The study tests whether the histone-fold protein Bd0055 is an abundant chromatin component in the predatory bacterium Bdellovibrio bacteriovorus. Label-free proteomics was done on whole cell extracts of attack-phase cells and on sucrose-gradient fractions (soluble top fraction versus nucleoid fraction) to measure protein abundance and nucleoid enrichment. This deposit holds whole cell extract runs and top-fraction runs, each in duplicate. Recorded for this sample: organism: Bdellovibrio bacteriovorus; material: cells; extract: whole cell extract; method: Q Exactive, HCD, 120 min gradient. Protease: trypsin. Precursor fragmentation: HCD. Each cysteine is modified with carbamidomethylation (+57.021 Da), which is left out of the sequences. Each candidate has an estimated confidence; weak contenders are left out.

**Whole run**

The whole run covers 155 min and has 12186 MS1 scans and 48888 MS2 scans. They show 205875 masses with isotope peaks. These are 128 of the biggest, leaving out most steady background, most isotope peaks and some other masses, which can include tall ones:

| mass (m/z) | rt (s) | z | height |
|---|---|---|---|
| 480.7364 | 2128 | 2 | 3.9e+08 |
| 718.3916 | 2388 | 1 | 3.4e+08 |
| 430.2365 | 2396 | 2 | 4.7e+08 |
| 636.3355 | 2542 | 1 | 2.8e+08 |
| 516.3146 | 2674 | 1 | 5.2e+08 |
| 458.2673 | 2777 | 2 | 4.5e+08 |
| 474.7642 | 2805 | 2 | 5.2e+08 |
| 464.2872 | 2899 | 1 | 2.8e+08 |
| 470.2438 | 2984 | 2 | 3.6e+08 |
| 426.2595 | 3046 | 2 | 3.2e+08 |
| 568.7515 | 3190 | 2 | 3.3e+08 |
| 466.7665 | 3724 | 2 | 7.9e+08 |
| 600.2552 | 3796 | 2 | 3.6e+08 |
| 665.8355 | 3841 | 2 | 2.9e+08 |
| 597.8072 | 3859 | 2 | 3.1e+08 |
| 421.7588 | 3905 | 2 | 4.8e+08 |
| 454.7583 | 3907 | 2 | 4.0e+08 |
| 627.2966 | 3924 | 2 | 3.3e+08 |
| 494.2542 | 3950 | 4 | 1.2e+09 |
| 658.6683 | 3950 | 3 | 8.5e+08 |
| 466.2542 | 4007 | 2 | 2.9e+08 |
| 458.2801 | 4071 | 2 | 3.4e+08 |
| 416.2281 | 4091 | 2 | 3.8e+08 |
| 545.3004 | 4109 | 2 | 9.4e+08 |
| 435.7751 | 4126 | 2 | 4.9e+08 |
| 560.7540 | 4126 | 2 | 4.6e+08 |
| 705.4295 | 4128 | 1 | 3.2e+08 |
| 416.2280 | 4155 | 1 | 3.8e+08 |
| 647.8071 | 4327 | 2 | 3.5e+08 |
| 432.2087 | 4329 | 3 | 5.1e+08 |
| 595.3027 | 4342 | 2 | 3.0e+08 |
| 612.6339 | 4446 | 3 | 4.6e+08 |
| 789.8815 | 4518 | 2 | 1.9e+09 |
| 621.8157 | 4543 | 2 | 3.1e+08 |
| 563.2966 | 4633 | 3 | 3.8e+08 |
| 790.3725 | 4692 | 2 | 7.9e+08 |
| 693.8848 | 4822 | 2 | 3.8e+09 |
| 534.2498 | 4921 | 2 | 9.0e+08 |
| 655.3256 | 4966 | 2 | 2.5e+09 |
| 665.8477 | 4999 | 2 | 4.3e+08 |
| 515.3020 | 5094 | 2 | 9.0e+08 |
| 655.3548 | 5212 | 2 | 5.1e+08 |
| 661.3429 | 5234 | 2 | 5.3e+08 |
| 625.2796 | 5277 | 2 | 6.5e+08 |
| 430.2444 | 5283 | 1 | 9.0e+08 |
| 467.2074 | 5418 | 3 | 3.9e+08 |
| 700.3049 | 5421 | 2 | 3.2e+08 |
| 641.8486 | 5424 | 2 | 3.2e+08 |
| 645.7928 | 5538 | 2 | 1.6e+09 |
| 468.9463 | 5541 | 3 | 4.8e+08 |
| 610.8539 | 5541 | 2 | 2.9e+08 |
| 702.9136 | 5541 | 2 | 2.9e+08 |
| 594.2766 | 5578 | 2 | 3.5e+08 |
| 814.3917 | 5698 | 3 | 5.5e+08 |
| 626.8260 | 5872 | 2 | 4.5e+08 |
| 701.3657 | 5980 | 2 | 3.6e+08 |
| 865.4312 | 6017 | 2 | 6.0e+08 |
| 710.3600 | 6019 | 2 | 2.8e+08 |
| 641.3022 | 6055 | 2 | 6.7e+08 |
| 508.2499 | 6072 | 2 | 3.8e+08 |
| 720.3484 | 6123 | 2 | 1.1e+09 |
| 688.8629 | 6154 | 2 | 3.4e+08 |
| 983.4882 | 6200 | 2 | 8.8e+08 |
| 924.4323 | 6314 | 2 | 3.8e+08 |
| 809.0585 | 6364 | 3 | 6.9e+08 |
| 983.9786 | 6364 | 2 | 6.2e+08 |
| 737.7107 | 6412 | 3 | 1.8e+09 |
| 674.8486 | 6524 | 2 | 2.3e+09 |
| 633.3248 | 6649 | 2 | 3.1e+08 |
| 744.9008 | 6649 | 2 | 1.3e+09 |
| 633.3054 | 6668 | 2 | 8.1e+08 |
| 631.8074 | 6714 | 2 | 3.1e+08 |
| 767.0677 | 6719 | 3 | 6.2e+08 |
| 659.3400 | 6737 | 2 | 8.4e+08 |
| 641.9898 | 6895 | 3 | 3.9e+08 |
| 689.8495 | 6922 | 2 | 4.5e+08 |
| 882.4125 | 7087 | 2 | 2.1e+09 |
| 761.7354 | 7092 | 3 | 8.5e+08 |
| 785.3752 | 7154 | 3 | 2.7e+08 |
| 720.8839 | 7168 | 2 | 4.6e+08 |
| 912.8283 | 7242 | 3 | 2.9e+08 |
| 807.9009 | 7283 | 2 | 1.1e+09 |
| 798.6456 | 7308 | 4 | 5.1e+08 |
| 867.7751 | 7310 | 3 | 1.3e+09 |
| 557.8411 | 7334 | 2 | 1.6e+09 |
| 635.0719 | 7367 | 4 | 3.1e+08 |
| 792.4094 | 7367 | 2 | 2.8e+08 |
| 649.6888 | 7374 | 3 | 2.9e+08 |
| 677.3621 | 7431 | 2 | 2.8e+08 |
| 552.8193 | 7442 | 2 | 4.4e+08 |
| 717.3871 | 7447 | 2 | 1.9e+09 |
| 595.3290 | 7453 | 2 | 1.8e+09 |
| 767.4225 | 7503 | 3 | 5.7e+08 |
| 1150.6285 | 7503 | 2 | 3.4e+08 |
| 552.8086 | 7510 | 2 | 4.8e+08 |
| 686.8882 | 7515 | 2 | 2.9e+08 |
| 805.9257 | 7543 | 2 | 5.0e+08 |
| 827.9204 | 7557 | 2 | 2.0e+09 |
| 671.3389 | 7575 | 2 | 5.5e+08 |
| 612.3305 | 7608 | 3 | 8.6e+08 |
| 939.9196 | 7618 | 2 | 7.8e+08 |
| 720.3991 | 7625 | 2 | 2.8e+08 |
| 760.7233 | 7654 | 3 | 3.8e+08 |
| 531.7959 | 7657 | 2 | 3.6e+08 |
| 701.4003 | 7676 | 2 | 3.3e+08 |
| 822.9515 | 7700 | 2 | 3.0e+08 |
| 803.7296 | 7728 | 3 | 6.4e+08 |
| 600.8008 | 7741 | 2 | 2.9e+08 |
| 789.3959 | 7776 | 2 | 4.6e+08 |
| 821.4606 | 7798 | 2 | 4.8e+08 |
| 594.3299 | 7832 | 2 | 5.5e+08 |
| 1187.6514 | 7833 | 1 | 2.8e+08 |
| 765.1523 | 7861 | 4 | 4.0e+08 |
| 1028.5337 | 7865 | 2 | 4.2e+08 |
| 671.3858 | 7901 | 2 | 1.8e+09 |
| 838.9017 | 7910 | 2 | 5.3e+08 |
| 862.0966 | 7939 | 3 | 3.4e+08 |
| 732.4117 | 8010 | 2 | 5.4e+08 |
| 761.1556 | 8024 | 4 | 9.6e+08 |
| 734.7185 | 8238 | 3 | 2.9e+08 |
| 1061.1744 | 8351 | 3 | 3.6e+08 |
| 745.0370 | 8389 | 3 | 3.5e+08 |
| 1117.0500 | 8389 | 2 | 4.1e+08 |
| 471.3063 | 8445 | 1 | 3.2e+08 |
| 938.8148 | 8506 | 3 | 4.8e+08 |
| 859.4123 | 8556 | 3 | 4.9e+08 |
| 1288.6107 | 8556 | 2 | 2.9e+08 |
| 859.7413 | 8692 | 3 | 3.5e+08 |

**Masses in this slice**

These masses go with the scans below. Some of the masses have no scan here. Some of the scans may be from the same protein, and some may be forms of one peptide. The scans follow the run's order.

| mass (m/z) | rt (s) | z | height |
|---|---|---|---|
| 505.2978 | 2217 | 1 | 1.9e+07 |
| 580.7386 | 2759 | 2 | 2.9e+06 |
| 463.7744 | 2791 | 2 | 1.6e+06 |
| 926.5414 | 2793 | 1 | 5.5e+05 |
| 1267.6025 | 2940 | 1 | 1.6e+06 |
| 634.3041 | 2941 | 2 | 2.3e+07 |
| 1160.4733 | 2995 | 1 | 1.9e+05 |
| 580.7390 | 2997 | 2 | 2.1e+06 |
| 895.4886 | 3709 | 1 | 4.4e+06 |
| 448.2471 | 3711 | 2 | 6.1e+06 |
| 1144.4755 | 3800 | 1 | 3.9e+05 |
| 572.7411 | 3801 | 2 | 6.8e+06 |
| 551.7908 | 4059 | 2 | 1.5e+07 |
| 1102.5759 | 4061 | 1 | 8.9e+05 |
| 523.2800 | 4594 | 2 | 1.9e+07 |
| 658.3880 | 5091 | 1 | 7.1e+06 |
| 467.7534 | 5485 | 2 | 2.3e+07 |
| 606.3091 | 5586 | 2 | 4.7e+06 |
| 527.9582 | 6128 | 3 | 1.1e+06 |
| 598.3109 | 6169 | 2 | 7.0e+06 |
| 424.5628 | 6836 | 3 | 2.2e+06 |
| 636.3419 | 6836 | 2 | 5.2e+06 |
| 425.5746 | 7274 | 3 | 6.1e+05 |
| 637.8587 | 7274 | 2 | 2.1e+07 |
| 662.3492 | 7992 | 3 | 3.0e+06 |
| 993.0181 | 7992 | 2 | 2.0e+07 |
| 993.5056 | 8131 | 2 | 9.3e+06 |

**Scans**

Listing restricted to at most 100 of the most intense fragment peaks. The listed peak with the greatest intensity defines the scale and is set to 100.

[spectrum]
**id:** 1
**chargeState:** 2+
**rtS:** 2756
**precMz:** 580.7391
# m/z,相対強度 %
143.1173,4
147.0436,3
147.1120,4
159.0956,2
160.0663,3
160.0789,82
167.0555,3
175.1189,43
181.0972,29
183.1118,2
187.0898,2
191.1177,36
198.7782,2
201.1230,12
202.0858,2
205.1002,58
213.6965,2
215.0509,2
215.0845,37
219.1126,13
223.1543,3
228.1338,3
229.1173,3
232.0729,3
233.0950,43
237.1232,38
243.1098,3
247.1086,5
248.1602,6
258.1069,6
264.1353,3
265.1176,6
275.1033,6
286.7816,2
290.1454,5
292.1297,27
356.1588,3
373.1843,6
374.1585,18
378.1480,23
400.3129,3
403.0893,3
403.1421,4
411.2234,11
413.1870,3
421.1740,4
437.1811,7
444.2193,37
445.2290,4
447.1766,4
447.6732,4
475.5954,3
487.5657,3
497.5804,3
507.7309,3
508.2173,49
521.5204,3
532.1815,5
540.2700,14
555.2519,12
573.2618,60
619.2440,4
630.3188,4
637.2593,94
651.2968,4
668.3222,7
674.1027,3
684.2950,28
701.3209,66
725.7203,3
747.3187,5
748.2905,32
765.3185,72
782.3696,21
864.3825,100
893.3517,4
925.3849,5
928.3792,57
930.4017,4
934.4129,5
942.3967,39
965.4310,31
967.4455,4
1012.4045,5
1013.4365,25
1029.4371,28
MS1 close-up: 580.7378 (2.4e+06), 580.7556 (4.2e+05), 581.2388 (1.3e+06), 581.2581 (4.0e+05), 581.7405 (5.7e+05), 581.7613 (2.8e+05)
Peak annotations:
y1 +R 175.1189
y2 +D 290.1454
y3 +M[Oxidation] 437.1811
y4 +A 508.2173
y5 +E 637.2593
y6 +Q 765.3185
y7 +Y 928.3792
y8 +T 1029.4371
b2 +MT 233.0950
y3-CH4SO 373.1843
y4-CH4SO 444.2193
y5-CH4SO 573.2618
y5-H2O 619.2440
y6-CH4SO 701.3209
y6-NH3 748.2905
y6-H2O^2 374.1585
y7-CH4SO 864.3825
y8-CH4SO 965.4310
y8-NH3 1012.4045
b2-H2O 215.0845
b3-H2O 378.1480
a2 205.1002
TY-CO internal 237.1232
TY-H2O internal 247.1086
QE internal 258.1069
YQ-CO internal 264.1353
TY internal 265.1176
YQ internal 292.1297
YQE internal 421.1740
Likeliest peptide: MTYQEAM[Oxidation]DR (almost certain, 99%)
From: Aspartate--tRNA(Asp/Asn) ligase (aspS, Q6MI59)
Probable second peptide in the scan: FACNQEYTK, charge 2, m/z 580.76; its peaks: y1 147.1120, b2 219.1126, y2 248.1602, y3 411.2234, y5 668.3222, y6 782.3696, y7 942.3967, y8 1013.4365

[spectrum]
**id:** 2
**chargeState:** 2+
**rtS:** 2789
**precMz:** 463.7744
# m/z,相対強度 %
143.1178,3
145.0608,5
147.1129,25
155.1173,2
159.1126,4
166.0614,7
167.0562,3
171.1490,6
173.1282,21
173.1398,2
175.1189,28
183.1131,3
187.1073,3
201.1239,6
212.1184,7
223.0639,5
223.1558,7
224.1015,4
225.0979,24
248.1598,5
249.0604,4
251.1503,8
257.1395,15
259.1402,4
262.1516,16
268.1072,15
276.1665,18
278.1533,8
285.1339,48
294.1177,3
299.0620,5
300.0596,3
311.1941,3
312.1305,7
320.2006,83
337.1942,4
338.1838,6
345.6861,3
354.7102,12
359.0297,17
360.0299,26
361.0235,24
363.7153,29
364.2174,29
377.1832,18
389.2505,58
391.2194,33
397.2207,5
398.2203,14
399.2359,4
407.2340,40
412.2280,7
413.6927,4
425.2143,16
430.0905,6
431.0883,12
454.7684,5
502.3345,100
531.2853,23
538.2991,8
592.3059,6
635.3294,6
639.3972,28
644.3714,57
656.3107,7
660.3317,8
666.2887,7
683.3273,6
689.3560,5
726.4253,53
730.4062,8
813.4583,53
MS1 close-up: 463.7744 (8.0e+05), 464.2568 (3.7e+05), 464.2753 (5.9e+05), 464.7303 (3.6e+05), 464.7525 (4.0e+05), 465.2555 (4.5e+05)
Peak annotations:
y1 +R 175.1189
y2 +T 276.1665
y3 +I 389.2505
y4 +L 502.3345
y5 +H 639.3972
y5^2 320.2006
y6 +S 726.4253
y6^2 363.7153
y7 +S 813.4583
y7^2 407.2340
b2 +LS 201.1239
b4 +SH 425.2143
b5 +L 538.2991
y2-NH3 259.1402
y5-H2O^2 311.1941
y6-H2O^2 354.7102
b2-H2O 183.1131
a2 173.1282
a4 397.2207
precursor-H2O^2 454.7684
HL-CO internal 223.1558
SH internal 225.0979
HL internal 251.1503
SSH-H2O internal 294.1177
SSH internal 312.1305
SHL internal 338.1838
Likeliest peptide: LSSHLITR (almost certain, 99%)
From: Aspartate--tRNA(Asp/Asn) ligase (aspS, Q6MI59)
Probable second peptide in the scan: FHLGNNVK, charge 2, m/z 464.75; its peaks: y1 147.1129, b2 285.1339, b3 398.2203, y5 531.2853, y6 644.3714, b6 683.3273

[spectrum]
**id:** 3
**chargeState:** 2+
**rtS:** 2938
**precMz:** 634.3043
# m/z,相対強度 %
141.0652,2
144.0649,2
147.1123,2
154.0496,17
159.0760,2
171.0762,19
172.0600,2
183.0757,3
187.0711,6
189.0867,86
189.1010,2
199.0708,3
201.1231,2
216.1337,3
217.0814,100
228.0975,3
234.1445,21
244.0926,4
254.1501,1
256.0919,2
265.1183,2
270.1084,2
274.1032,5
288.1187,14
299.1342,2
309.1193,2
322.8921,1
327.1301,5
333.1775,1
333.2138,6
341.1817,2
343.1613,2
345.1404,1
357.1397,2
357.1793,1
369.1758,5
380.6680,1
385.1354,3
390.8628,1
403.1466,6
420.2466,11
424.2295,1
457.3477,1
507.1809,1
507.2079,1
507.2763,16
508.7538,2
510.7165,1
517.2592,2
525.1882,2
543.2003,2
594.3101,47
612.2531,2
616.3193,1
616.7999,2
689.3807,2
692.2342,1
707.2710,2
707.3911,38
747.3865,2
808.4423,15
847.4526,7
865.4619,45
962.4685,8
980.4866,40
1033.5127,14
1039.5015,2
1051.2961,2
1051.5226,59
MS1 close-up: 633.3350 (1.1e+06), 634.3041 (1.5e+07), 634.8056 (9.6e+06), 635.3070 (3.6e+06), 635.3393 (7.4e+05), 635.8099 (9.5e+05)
Peak annotations:
y1 +K 147.1123
y2 +S 234.1445
y3 +V 333.2138
y4 +S 420.2466
y5 +S 507.2763
y6 +S 594.3101
y7 +L 707.3911
y8 +T 808.4423
y9 +G 865.4619
y10 +D 980.4866
y11 +A 1051.5226
b2 +SE 217.0814
b3 +A 288.1187
b4 +D 403.1466
y2-H2O 216.1337
y7-H2O 689.3807
y9-H2O 847.4526
y9-H2O^2 424.2295
y10-H2O 962.4685
y11-H2O 1033.5127
y11-H2O^2 517.2592
b2-H2O 199.0708
b3-H2O 270.1084
b4-H2O 385.1354
b6-H2O 543.2003
a2 189.0867
GT-H2O internal 141.0652
GT internal 159.0760
AD internal 187.0711
LS internal 201.1231
ADG internal 244.0926
DGT-H2O internal 256.0919
DGT internal 274.1032
ADGT internal 345.1404
Likeliest peptide: SEADGTLSSSVSK (almost certain, 99%)
From: Aspartate--tRNA(Asp/Asn) ligase (aspS, Q6MI59)

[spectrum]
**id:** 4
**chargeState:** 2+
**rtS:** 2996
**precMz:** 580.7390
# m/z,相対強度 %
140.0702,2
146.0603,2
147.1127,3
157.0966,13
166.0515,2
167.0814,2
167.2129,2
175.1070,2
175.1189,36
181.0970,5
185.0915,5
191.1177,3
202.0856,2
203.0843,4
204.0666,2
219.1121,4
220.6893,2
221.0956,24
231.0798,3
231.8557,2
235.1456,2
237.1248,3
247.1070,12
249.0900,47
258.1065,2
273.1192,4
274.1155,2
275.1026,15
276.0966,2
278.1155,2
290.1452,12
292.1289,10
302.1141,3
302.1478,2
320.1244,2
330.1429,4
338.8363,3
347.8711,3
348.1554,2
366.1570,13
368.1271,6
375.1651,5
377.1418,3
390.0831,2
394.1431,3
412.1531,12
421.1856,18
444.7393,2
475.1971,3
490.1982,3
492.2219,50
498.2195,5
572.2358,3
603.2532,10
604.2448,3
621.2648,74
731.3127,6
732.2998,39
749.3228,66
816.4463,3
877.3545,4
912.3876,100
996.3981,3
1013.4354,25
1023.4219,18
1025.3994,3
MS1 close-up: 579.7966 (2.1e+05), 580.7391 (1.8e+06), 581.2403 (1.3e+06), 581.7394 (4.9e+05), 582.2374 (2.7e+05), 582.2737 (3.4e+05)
Peak annotations:
y1 +R 175.1189
y2 +D 290.1452
y3 +M 421.1856
y4 +A 492.2219
y5 +E 621.2648
y6 +Q 749.3228
y6^2 375.1651
y7 +Y 912.3876
y8 +T 1013.4354
b2 +M[Oxidation]T 249.0900
b3 +Y 412.1531
y2-NH3 273.1192
y4-NH3 475.1971
y5-H2O 603.2532
y6-H2O 731.3127
y6-NH3 732.2998
y6-H2O^2 366.1570
y8-NH3 996.3981
y8-H2O^2 498.2195
b2-CH4SO 185.0915
b2-H2O 231.0798
b3-CH4SO 348.1554
b3-H2O 394.1431
a2 221.0956
AM internal 203.0843
QE internal 258.1065
YQ internal 292.1289
Likeliest peptide: M[Oxidation]TYQEAMDR (almost certain, 99%)
From: Aspartate--tRNA(Asp/Asn) ligase (aspS, Q6MI59)

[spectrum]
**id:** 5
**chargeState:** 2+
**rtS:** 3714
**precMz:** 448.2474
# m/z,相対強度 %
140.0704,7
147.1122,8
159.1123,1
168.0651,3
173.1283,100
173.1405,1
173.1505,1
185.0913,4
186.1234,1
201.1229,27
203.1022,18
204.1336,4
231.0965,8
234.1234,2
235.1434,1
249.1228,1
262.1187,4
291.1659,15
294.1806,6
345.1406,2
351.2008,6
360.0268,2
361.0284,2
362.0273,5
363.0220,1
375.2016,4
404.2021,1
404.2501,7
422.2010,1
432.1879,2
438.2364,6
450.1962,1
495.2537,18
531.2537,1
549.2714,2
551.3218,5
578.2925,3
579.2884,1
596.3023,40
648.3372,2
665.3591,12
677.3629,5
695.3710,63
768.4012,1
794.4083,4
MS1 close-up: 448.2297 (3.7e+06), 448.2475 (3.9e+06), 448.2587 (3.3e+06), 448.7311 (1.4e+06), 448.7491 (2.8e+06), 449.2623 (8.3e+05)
Peak annotations:
y1 +K 147.1122
y2 +F 294.1806
y3 +G 351.2008
y4 +S 438.2364
y5 +G 495.2537
y6 +T 596.3023
y7 +V 695.3710
b2 +SI 201.1229
y6-H2O 578.2925
y7-H2O 677.3629
a2 173.1283
Likeliest peptide: SIVTGSGFK (almost certain, 99%)
From: Aspartate--tRNA(Asp/Asn) ligase (aspS, Q6MI59)
Probable second peptide in the scan: TENFLSGK, charge 2, m/z 448.23; its peaks: y2 204.1336, b2 231.0965, y3 291.1659, b3 345.1406, y4 404.2501, y6 665.3591

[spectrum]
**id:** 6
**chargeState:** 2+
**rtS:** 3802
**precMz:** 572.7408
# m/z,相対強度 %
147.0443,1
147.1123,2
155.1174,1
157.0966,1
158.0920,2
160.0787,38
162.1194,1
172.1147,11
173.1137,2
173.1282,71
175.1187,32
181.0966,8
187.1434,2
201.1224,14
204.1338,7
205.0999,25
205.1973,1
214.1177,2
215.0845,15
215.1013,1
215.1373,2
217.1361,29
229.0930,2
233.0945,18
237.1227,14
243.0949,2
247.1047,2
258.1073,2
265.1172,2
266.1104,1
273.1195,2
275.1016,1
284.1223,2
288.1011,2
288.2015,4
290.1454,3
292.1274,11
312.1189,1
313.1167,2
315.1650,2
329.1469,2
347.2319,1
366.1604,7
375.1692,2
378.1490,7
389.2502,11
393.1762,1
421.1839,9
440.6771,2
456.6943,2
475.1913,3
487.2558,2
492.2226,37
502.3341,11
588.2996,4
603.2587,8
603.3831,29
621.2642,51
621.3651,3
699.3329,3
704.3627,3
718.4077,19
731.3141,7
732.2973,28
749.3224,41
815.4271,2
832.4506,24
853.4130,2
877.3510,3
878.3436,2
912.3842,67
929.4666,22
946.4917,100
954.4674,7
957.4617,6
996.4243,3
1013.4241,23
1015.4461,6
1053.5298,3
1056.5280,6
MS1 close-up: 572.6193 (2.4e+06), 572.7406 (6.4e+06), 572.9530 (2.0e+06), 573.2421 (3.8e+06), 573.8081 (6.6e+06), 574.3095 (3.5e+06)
Against scan 4, the neutral mass is about 16.00 Da lighter. The peaks in common include scan 4's y2, y3, y4, y5, y6, y6^2, y7 and y8. Moved by the same mass: scan 4's b2 to 233.0945.
Peak annotations:
y1 +R 175.1187
y2 +D 290.1454
y3 +M 421.1839
y4 +A 492.2226
y5 +E 621.2642
y6 +Q 749.3224
y6^2 375.1692
y7 +Y 912.3842
y7^2 456.6943
y8 +T 1013.4241
b2 +MT 233.0945
y1-NH3 158.0920
y2-NH3 273.1195
y4-NH3 475.1913
y5-H2O 603.2587
y6-H2O 731.3141
y6-NH3 732.2973
y6-H2O^2 366.1604
b2-H2O 215.0845
b3-H2O 378.1490
a2 205.0999
TY-CO internal 237.1227
TY-H2O internal 247.1047
QE internal 258.1073
TY internal 265.1172
YQ internal 292.1274
QEA internal 329.1469
TYQ internal 393.1762
Likeliest peptide: MTYQEAMDR (almost certain, 99%)
From: Aspartate--tRNA(Asp/Asn) ligase (aspS, Q6MI59)
Probable second peptide in the scan: MIGM[Oxidation]TLVTHQTGPEGK, charge 3, m/z 572.62; its peaks: y1 147.1123, y2 204.1338, y6 588.2996, y8 853.4130, y9 954.4674, y10 1053.5298

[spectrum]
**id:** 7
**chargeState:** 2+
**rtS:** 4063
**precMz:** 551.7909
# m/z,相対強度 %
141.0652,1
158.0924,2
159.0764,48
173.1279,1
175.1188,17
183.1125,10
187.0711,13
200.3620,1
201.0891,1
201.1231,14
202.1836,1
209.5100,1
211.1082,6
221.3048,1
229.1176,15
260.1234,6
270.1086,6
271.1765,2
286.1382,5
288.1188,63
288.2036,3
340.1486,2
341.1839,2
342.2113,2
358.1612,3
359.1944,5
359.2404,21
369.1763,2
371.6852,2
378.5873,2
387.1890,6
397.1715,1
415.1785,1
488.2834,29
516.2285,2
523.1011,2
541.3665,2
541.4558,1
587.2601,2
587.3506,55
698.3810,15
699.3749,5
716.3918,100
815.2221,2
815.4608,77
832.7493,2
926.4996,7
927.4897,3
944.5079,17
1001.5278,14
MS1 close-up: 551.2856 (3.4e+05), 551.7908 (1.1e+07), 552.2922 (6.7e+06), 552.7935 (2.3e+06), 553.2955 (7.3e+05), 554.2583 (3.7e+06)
Peak annotations:
y1 +R 175.1188
y2 +I 288.2036
y3 +A 359.2404
y4 +E 488.2834
y5 +V 587.3506
y6 +E 716.3918
y7 +V 815.4608
y8 +E 944.5079
y9 +G 1001.5278
b2 +TG 159.0764
b3 +E 288.1188
b4 +V 387.1890
b5 +E 516.2285
y1-NH3 158.0924
y2-NH3 271.1765
y3-NH3 342.2113
y6-H2O 698.3810
y6-NH3 699.3749
y8-H2O 926.4996
b2-H2O 141.0652
b3-H2O 270.1086
b4-H2O 369.1763
a3 260.1234
a4 359.1944
GE internal 187.0711
EA internal 201.0891
EV-CO internal 201.1231
EV-H2O internal 211.1082
EV internal 229.1176
GEV internal 286.1382
EVE-H2O internal 340.1486
EVE internal 358.1612
Likeliest peptide: TGEVEVEAIR (almost certain, 99%)
From: Aspartate--tRNA(Asp/Asn) ligase (aspS, Q6MI59)

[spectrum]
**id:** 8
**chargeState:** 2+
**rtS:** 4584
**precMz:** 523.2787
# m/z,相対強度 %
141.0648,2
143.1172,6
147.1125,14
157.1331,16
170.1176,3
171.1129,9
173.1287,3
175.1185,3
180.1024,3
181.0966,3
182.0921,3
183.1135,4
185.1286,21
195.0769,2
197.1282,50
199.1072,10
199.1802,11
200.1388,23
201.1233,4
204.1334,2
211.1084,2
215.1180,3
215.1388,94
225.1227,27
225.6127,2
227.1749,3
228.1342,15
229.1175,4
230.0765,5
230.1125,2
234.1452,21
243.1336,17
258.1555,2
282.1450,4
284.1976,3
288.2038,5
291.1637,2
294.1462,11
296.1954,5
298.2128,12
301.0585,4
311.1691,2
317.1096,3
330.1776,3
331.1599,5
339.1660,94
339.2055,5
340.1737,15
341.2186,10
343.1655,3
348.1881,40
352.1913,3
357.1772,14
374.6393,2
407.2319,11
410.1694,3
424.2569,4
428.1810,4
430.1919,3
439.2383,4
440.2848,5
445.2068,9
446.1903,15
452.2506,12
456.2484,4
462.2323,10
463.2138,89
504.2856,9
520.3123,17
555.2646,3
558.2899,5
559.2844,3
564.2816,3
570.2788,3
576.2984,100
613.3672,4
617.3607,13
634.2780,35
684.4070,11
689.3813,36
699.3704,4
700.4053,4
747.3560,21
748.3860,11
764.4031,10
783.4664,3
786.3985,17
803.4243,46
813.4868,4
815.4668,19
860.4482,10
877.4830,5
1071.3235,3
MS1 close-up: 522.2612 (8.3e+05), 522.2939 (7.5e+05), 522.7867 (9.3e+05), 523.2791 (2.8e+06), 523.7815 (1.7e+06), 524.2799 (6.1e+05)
Peak annotations:
y1 +K 147.1125
y2 +S 234.1452
y3 +N 348.1881
y4 +D 463.2138
y5 +I 576.2984
y6 +L 689.3813
y7 +N 803.4243
b2 +EL 243.1336
b3 +N 357.1772
y3-H2O 330.1776
y3-NH3 331.1599
y4-H2O 445.2068
y4-NH3 446.1903
y5-H2O 558.2899
y7-NH3 786.3985
b2-H2O 225.1227
b3-H2O 339.1660
b4-H2O 452.2506
a2 215.1388
LI-CO internal 199.1802
LN-CO internal 200.1388
ID-CO internal 201.1233
LI internal 227.1749
LN internal 228.1342
ID internal 229.1175
DN internal 230.0765
DNS internal 317.1096
LNL internal 341.2186
IDNS internal 430.1919
Likeliest peptide: ELNLIDNSK (almost certain, 99%)
From: Aspartate--tRNA(Asp/Asn) ligase (aspS, Q6MI59)
Probable second peptide in the scan: LALLGDNGSGK, charge 2, m/z 522.79; its peaks: b2 185.1286, y2 204.1334, y3 291.1637, b3 298.2128, y5 462.2323, y7 634.2780, y9 860.4482

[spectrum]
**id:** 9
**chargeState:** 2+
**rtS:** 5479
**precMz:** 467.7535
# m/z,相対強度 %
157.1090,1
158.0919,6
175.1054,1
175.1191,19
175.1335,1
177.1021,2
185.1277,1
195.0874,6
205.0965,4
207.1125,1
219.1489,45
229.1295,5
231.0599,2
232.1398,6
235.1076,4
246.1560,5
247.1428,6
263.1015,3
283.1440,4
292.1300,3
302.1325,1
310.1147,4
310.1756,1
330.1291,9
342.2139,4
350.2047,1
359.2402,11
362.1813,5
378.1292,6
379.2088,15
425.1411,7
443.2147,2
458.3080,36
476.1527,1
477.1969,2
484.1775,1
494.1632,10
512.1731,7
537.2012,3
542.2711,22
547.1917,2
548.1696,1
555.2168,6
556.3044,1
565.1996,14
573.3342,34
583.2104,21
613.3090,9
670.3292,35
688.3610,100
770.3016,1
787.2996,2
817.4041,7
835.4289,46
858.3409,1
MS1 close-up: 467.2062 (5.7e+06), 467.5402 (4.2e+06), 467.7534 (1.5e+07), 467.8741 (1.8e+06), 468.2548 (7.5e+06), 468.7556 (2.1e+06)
Peak annotations:
y1 +R 175.1191
y2 +A 246.1560
y3 +L 359.2402
y4 +V 458.3080
y5 +D 573.3342
y6 +D 688.3610
y7 +F 835.4289
b2 +VF 247.1428
b4 +DD 477.1969
y1-H2O 157.1090
y1-NH3 158.0919
y3-NH3 342.2139
y5-NH3 556.3044
a2 219.1489
LA internal 185.1277
DD internal 231.0599
FD-CO internal 235.1076
FD internal 263.1015
DDV internal 330.1291
FDD internal 378.1292
DDVL internal 443.2147
Likeliest peptide: VFDDVLAR (more likely than not, 70%) or VFDDVIAR (less likely, 25%)
These differ only by I and L, which have the same mass.
From: Aspartate--tRNA(Asp/Asn) ligase (aspS, Q6MI59)
Probable second peptide in the scan: HGDDSAFGAYFGR, charge 3, m/z 467.21; its peaks: b2 195.0874, y2 232.1398, b3 310.1147, y3 379.2088, b4 425.1411, b5 512.1731, y4 542.2711, b6 583.2104, y5 613.3090, y6 670.3292, b8 787.2996, b9 858.3409

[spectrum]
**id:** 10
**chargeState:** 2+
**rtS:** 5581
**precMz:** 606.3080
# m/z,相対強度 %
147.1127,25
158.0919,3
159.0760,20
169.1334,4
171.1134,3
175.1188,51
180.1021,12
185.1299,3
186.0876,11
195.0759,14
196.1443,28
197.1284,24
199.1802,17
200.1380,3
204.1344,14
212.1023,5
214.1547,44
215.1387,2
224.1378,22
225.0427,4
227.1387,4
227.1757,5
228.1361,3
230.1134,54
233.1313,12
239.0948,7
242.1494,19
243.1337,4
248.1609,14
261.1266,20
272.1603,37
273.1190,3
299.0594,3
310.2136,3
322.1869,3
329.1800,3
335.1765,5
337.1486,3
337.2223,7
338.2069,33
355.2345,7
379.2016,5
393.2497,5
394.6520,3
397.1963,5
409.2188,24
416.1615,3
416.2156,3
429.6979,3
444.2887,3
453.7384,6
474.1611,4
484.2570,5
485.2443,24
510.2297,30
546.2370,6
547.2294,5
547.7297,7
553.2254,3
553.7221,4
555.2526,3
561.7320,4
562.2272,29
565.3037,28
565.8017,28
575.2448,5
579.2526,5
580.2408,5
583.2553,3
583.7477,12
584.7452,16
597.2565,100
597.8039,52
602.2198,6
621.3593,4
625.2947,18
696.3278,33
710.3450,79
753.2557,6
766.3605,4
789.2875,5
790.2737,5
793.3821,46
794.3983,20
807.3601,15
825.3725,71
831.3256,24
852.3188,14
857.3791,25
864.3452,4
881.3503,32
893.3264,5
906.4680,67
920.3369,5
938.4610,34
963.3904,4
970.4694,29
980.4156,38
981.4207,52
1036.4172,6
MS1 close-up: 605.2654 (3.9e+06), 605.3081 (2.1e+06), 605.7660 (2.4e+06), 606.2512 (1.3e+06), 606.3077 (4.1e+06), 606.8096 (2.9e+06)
Peak annotations:
y1 +R 175.1188
y4 +GYD 510.2297
y5 +S 597.2565
y6 +I 710.3450
y7 +M[Oxidation] 857.3791
y8 +L 970.4694
b2 +QL 242.1494
b3 +L 355.2345
y1-NH3 158.0919
y2-NH3 273.1190
y5-H2O 579.2526
y5-NH3 580.2408
y7-CH4SO 793.3821
y8-CH4SO 906.4680
b2-H2O 224.1378
b3-H2O 337.2223
b3-NH3 338.2069
b4-H2O 484.2570
b4-NH3 485.2443
a2 214.1547
Likeliest peptide: QLLM[Oxidation]ISGYDR (almost certain, 99%)
From: Aspartate--tRNA(Asp/Asn) ligase (aspS, Q6MI59)

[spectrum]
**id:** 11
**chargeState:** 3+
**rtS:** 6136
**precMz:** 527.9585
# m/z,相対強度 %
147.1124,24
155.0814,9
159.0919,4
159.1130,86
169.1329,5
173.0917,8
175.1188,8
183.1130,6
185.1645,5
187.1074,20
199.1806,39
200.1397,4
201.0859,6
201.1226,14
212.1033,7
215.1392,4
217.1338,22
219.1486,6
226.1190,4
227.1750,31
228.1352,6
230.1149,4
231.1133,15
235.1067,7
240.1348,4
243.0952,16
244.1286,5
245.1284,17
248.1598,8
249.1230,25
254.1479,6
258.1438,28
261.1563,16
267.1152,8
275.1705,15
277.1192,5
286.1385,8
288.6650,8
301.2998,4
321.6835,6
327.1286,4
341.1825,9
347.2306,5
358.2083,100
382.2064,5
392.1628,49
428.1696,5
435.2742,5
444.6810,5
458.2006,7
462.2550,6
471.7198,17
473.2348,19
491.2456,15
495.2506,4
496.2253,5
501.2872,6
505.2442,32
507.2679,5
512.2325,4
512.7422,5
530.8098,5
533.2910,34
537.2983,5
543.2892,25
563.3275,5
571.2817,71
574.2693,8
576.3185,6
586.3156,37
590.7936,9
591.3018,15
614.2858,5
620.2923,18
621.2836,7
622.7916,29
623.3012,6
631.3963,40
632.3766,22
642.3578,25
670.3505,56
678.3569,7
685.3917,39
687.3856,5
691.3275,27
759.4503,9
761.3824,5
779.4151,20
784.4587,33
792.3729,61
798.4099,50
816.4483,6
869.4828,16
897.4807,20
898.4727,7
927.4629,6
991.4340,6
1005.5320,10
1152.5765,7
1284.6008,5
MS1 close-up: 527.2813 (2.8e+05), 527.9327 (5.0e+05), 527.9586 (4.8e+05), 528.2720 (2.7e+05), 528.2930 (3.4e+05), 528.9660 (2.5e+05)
Peak annotations:
y1 +K 147.1124
y2 +N 261.1563
y3 +P 358.2083
y4 +D 473.2348
y5 +L 586.3156
y6 +V 685.3917
y7 +V 784.4587
b4 458.2006
b5 +I 571.2817
b6 +V 670.3505
b7 +Q 798.4099
b8 +V 897.4807
y2-NH3 244.1286
y3-NH3 341.1825
a5 543.2892
a6 642.3578
a8 869.4828
DPN internal 327.1286
Likeliest peptide: DREGIVQVVLDPNK (almost certain, 99%)
From: Aspartate--tRNA(Asp/Asn) ligase (aspS, Q6MI59)
Probable second peptide in the scan: SVPFM[Oxidation]LVTAESEQK, charge 3, m/z 527.93; its peaks: b2 187.1074, y2 275.1705, y4 491.2456, y5 620.2923, y6 691.3275, y7 792.3729

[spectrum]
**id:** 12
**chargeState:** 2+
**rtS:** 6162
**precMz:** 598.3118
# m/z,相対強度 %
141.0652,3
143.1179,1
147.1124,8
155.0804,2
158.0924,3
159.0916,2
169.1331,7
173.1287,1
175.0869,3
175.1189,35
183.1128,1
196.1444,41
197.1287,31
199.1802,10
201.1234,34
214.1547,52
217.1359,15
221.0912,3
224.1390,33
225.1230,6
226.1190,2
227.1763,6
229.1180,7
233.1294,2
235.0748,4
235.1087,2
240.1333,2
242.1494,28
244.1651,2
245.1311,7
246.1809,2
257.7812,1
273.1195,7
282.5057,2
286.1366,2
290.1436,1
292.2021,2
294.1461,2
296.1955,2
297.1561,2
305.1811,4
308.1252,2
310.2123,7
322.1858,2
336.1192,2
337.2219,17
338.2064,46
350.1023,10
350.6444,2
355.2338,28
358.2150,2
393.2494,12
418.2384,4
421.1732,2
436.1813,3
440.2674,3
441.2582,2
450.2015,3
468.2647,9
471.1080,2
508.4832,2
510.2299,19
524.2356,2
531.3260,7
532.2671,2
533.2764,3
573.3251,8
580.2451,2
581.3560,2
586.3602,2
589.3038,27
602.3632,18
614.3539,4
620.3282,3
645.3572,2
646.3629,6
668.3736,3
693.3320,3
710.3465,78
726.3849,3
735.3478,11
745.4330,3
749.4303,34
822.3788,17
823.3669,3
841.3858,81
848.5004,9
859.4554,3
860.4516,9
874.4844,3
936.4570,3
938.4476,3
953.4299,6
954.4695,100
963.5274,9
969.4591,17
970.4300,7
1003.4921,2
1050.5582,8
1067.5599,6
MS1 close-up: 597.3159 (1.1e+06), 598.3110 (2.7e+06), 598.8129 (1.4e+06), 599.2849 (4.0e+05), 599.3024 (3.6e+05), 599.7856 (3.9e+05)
Relative to scan 10, this peptide measures about 15.99 Da lighter. Shared peaks include that scan's b2, b3, y1, y4 and y6. Shifted by that mass: that scan's y7 to 841.3858, y8 to 954.4695.
Peak annotations:
y1 +R 175.1189
y2 +D 290.1436
y4 +GY 510.2299
y6 +IS 710.3465
y7 +M 841.3858
y8 +L 954.4695
y9 +L 1067.5599
b2 +QL 242.1494
b3 +L 355.2338
y1-NH3 158.0924
y2-NH3 273.1195
y3-NH3 436.1813
y8-H2O 936.4570
b2-H2O 224.1390
b2-NH3 225.1230
b3-H2O 337.2219
b3-NH3 338.2064
b4-H2O 468.2647
b6-H2O 668.3736
b7-NH3 726.3849
b9-H2O 1003.4921
a2 214.1547
precursor-H2O^2 589.3038
IS-CO internal 173.1287
IS-H2O internal 183.1128
LL-CO internal 199.1802
IS internal 201.1234
LM-CO internal 217.1359
GY internal 221.0912
LL internal 227.1763
LM internal 245.1311
SGY internal 308.1252
GYD internal 336.1192
LLM internal 358.2150
Likeliest peptide: QLLMISGYDR (almost certain, 99%)
From: Aspartate--tRNA(Asp/Asn) ligase (aspS, Q6MI59)

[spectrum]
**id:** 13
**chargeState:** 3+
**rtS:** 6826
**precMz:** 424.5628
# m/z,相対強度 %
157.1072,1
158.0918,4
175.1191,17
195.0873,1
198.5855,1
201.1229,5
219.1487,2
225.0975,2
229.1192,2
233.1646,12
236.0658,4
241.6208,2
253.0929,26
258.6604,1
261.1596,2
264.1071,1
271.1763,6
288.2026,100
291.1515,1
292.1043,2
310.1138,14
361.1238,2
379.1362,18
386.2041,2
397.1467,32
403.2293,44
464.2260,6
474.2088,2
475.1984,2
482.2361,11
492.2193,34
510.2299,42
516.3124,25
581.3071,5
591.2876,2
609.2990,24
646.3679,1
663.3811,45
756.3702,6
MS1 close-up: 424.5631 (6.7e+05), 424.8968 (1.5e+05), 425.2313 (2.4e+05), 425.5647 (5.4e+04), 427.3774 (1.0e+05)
Peak annotations:
y1 +R 175.1191
y2 +L 288.2026
y3 +D 403.2293
y4 +I 516.3124
y4^2 258.6604
y5 +F 663.3811
b2 +DH 253.0929
b3 +G 310.1138
b4 +S 397.1467
b5 +L 510.2299
b6 +V 609.2990
b7 +F 756.3702
y1-H2O 157.1072
y1-NH3 158.0918
y2-NH3 271.1763
y3-NH3 386.2041
b3-H2O 292.1043
b4-H2O 379.1362
b5-H2O 492.2193
b6-H2O 591.2876
a2 225.0975
a5 482.2361
a6 581.3071
HG internal 195.0873
SL internal 201.1229
ID internal 229.1192
FI-CO internal 233.1646
FI internal 261.1596
Likeliest peptide: DHGSLVFIDLR (almost certain, 99%)
From: Aspartate--tRNA(Asp/Asn) ligase (aspS, Q6MI59)

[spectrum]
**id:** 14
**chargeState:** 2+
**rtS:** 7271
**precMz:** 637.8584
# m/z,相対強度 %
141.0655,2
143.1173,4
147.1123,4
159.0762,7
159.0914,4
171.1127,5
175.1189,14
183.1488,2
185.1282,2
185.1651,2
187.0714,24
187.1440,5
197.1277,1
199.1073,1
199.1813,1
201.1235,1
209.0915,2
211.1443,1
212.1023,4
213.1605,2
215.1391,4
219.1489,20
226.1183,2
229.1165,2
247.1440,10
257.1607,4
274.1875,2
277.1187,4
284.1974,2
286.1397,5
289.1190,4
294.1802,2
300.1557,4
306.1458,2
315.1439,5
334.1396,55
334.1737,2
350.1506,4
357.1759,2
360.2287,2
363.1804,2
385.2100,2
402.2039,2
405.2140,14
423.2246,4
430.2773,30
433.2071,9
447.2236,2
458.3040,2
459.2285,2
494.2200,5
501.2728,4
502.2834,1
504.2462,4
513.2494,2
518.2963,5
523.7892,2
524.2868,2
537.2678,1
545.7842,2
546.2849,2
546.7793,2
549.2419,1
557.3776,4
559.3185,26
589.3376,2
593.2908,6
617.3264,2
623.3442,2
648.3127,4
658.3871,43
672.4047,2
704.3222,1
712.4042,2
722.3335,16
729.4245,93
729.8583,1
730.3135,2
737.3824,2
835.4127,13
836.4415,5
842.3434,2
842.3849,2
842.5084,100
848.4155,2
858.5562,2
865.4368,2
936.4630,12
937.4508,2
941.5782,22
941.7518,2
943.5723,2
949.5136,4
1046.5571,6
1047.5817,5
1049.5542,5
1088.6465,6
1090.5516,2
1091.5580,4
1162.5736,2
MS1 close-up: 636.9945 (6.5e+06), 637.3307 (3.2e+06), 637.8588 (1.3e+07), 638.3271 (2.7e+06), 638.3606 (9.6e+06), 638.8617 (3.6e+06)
Peak annotations:
y1 +R 175.1189
y2 +V 274.1875
y4 +GV 430.2773
y5 +E 559.3185
y6 +V 658.3871
y7 +A 729.4245
y8 +L 842.5084
y9 +V 941.5782
y10 +F 1088.6465
b2 +GE 187.0714
b3 +F 334.1396
b4 +V 433.2071
b6 +LA 617.3264
y2-NH3 257.1607
y7-NH3 712.4042
a2 159.0762
a3 306.1458
a4 405.2140
a6 589.3376
AV-CO internal 143.1173
AV internal 171.1127
LA internal 185.1282
VL-CO internal 185.1651
VE-CO internal 201.1235
VL internal 213.1605
FV-CO internal 219.1489
VE internal 229.1165
FV internal 247.1440
EF internal 277.1187
VLA internal 284.1974
VEG internal 286.1397
AVE internal 300.1557
AVEG internal 357.1759
FVL internal 360.2287
VEGV internal 385.2100
Likeliest peptide: GEFVLAVEGVVR (almost certain, 99%)
From: Aspartate--tRNA(Asp/Asn) ligase (aspS, Q6MI59)

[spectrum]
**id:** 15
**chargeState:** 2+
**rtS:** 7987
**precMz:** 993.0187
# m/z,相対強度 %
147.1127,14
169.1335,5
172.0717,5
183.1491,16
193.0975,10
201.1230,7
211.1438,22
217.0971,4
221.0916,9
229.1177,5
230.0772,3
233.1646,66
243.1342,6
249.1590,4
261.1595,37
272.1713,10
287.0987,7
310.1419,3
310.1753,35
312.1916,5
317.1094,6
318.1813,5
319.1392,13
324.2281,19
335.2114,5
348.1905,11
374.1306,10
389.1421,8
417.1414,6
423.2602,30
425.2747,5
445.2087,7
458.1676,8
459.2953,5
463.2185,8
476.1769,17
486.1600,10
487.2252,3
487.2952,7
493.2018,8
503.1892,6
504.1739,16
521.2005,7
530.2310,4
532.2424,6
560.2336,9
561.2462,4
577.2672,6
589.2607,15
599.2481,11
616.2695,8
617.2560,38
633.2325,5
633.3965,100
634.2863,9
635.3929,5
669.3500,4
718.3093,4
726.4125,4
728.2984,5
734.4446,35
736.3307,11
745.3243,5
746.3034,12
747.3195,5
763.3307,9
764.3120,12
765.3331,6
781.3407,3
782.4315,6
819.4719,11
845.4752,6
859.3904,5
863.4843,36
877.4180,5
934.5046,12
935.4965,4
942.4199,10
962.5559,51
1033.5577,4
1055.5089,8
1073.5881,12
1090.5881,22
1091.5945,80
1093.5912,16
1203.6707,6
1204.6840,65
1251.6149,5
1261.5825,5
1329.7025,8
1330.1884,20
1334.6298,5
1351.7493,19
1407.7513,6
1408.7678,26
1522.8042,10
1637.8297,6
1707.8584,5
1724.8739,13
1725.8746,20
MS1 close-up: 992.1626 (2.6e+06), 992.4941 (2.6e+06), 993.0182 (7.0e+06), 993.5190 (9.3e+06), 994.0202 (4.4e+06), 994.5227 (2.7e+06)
Peak annotations:
y1 +K 147.1127
y2 +Y 310.1753
y3 +L 423.2602
y5 +PI 633.3965
y6 +T 734.4446
y7 +E 863.4843
y8 +V 962.5559
y9 +E 1091.5945
y10 +L 1204.6840
y11 +F 1351.7493
y12 +G 1408.7678
y13 +N 1522.8042
y14 +D 1637.8297
y15 +S 1724.8739
b2 +FL 261.1595
b3 +S 348.1905
b4 +D 463.2185
b5 +N 577.2672
b6 +G 634.2863
b7 +F 781.3407
y7-H2O 845.4752
y9-H2O 1073.5881
y15-NH3 1707.8584
b4-H2O 445.2087
b5-NH3 560.2336
b6-H2O 616.2695
b6-NH3 617.2560
b7-H2O 763.3307
b8-NH3 877.4180
b12-H2O 1334.6298
a2 233.1646
NG internal 172.0717
PI-CO internal 183.1491
LS internal 201.1230
PI internal 211.1438
EV internal 229.1177
DN internal 230.0772
LE internal 243.1342
DNG internal 287.0987
TPI internal 312.1916
SDN internal 317.1094
GFL internal 318.1813
NGF internal 319.1392
PIL internal 324.2281
SDNG internal 374.1306
TPIL internal 425.2747
y15 isotope 1725.8746
Likeliest peptide: FLSDNGFLEVETPILYK (almost certain, 99%)
From: Aspartate--tRNA(Asp/Asn) ligase (aspS, Q6MI59)

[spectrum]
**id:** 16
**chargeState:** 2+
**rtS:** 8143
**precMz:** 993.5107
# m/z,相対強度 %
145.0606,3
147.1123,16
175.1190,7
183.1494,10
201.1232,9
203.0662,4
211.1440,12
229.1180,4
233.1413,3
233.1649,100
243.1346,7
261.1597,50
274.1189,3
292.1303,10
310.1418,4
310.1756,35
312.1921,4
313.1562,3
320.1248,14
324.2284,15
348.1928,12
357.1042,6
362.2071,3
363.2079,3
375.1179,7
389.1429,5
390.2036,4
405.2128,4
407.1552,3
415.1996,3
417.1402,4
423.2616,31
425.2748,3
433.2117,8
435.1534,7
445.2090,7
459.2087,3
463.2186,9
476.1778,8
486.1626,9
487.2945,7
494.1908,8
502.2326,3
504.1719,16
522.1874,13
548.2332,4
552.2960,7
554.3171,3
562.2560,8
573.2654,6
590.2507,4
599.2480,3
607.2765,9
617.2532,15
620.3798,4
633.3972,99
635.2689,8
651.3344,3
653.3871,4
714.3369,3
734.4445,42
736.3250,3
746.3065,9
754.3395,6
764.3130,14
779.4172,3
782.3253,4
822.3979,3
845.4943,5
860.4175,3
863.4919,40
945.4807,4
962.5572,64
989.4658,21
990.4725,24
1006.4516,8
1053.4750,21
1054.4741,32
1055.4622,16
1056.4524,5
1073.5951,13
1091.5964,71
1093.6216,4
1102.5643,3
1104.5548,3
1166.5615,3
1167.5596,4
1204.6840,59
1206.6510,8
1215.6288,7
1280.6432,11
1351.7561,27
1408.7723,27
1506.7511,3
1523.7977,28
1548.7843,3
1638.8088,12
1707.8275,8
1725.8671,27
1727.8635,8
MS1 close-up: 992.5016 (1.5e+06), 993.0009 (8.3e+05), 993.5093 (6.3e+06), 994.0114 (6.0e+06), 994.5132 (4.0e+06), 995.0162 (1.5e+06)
Relative to scan 15, the neutral mass is about 0.98 Da heavier. Recurring here: that scan's y5, y6, y7, y8, y9, y10, y11 and y12. Moved by the same mass: that scan's b6 to 635.2689, y13 to 1523.7977, y14 to 1638.8088, y15 to 1725.8671.
Peak annotations:
y1 +K 147.1123
y2 +Y 310.1756
y3 +L 423.2616
y5 +PI 633.3972
y6 +T 734.4445
y7 +E 863.4919
y8 +V 962.5572
y9 +E 1091.5964
y10 +L 1204.6840
y11 +F 1351.7561
y12 +G 1408.7723
y13 +N[Deamidated] 1523.7977
y14 +D 1638.8088
y15 +S 1725.8671
b2 +FL 261.1597
b3 +S 348.1928
b4 +D 463.2186
b6 +N[Deamidated]G 635.2689
y9-H2O 1073.5951
b4-H2O 445.2090
b6-H2O 617.2532
b9-H2O 1006.4516
a2 233.1649
a6 607.2765
PI-CO internal 183.1494
LS internal 201.1232
SD internal 203.0662
PI internal 211.1440
EV internal 229.1180
LE internal 243.1346
TPI internal 312.1921
N[Deamidated]GF internal 320.1248
PIL internal 324.2284
SDN[Deamidated]G internal 375.1179
FLE internal 390.2036
TPIL internal 425.2748
N[Deamidated]GFL internal 433.2117
DN[Deamidated]GF internal 435.1534
EVET internal 459.2087
PILY internal 487.2945
Likeliest peptide: FLSDN[Deamidated]GFLEVETPILYK (almost certain, 99%)
From: Aspartate--tRNA(Asp/Asn) ligase (aspS, Q6MI59)

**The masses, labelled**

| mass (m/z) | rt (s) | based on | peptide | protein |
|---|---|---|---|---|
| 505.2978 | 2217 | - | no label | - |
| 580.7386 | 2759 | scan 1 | MTYQEAM[Oxidation]DR | aspS |
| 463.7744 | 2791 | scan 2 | LSSHLITR | aspS |
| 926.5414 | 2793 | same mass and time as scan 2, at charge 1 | LSSHLITR | aspS |
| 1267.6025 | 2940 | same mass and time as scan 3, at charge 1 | SEADGTLSSSVSK | aspS |
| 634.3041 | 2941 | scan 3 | SEADGTLSSSVSK | aspS |
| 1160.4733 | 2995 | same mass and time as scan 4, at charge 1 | M[Oxidation]TYQEAMDR | aspS |
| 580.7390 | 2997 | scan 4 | M[Oxidation]TYQEAMDR | aspS |
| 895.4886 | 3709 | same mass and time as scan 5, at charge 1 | SIVTGSGFK | aspS |
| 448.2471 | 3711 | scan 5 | SIVTGSGFK | aspS |
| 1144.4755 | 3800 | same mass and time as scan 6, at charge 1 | MTYQEAMDR | aspS |
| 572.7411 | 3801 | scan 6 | MTYQEAMDR | aspS |
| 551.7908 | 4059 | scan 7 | TGEVEVEAIR | aspS |
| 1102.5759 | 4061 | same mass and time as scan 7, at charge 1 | TGEVEVEAIR | aspS |
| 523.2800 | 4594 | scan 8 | ELNLIDNSK | aspS |
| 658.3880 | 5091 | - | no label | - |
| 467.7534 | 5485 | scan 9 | VFDDVLAR (I or L uncertain) | aspS |
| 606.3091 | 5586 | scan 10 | QLLM[Oxidation]ISGYDR | aspS |
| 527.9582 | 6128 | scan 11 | DREGIVQVVLDPNK | aspS |
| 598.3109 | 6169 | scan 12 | QLLMISGYDR | aspS |
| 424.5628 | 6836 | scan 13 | DHGSLVFIDLR | aspS |
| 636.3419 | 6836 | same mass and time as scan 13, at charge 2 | DHGSLVFIDLR | aspS |
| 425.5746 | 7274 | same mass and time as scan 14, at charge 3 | GEFVLAVEGVVR | aspS |
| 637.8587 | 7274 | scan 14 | GEFVLAVEGVVR | aspS |
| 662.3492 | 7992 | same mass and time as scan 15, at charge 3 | FLSDNGFLEVETPILYK | aspS |
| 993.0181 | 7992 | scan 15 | FLSDNGFLEVETPILYK | aspS |
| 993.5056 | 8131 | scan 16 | FLSDN[Deamidated]GFLEVETPILYK | aspS |

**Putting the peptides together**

- Scans 1, 2, 3, 4, 5, 6, 7, 8, 9, 10, 11, 12, 13, 14, 15 and 16: 12 peptides of Aspartate--tRNA(Asp/Asn) ligase (aspS, Q6MI59). These scans cover residues 74-98, 109-120, 133-142, 179-186, 196-212, 244-253, 315-323, 342-358, 398-410 and 456-464 of its 642 residues.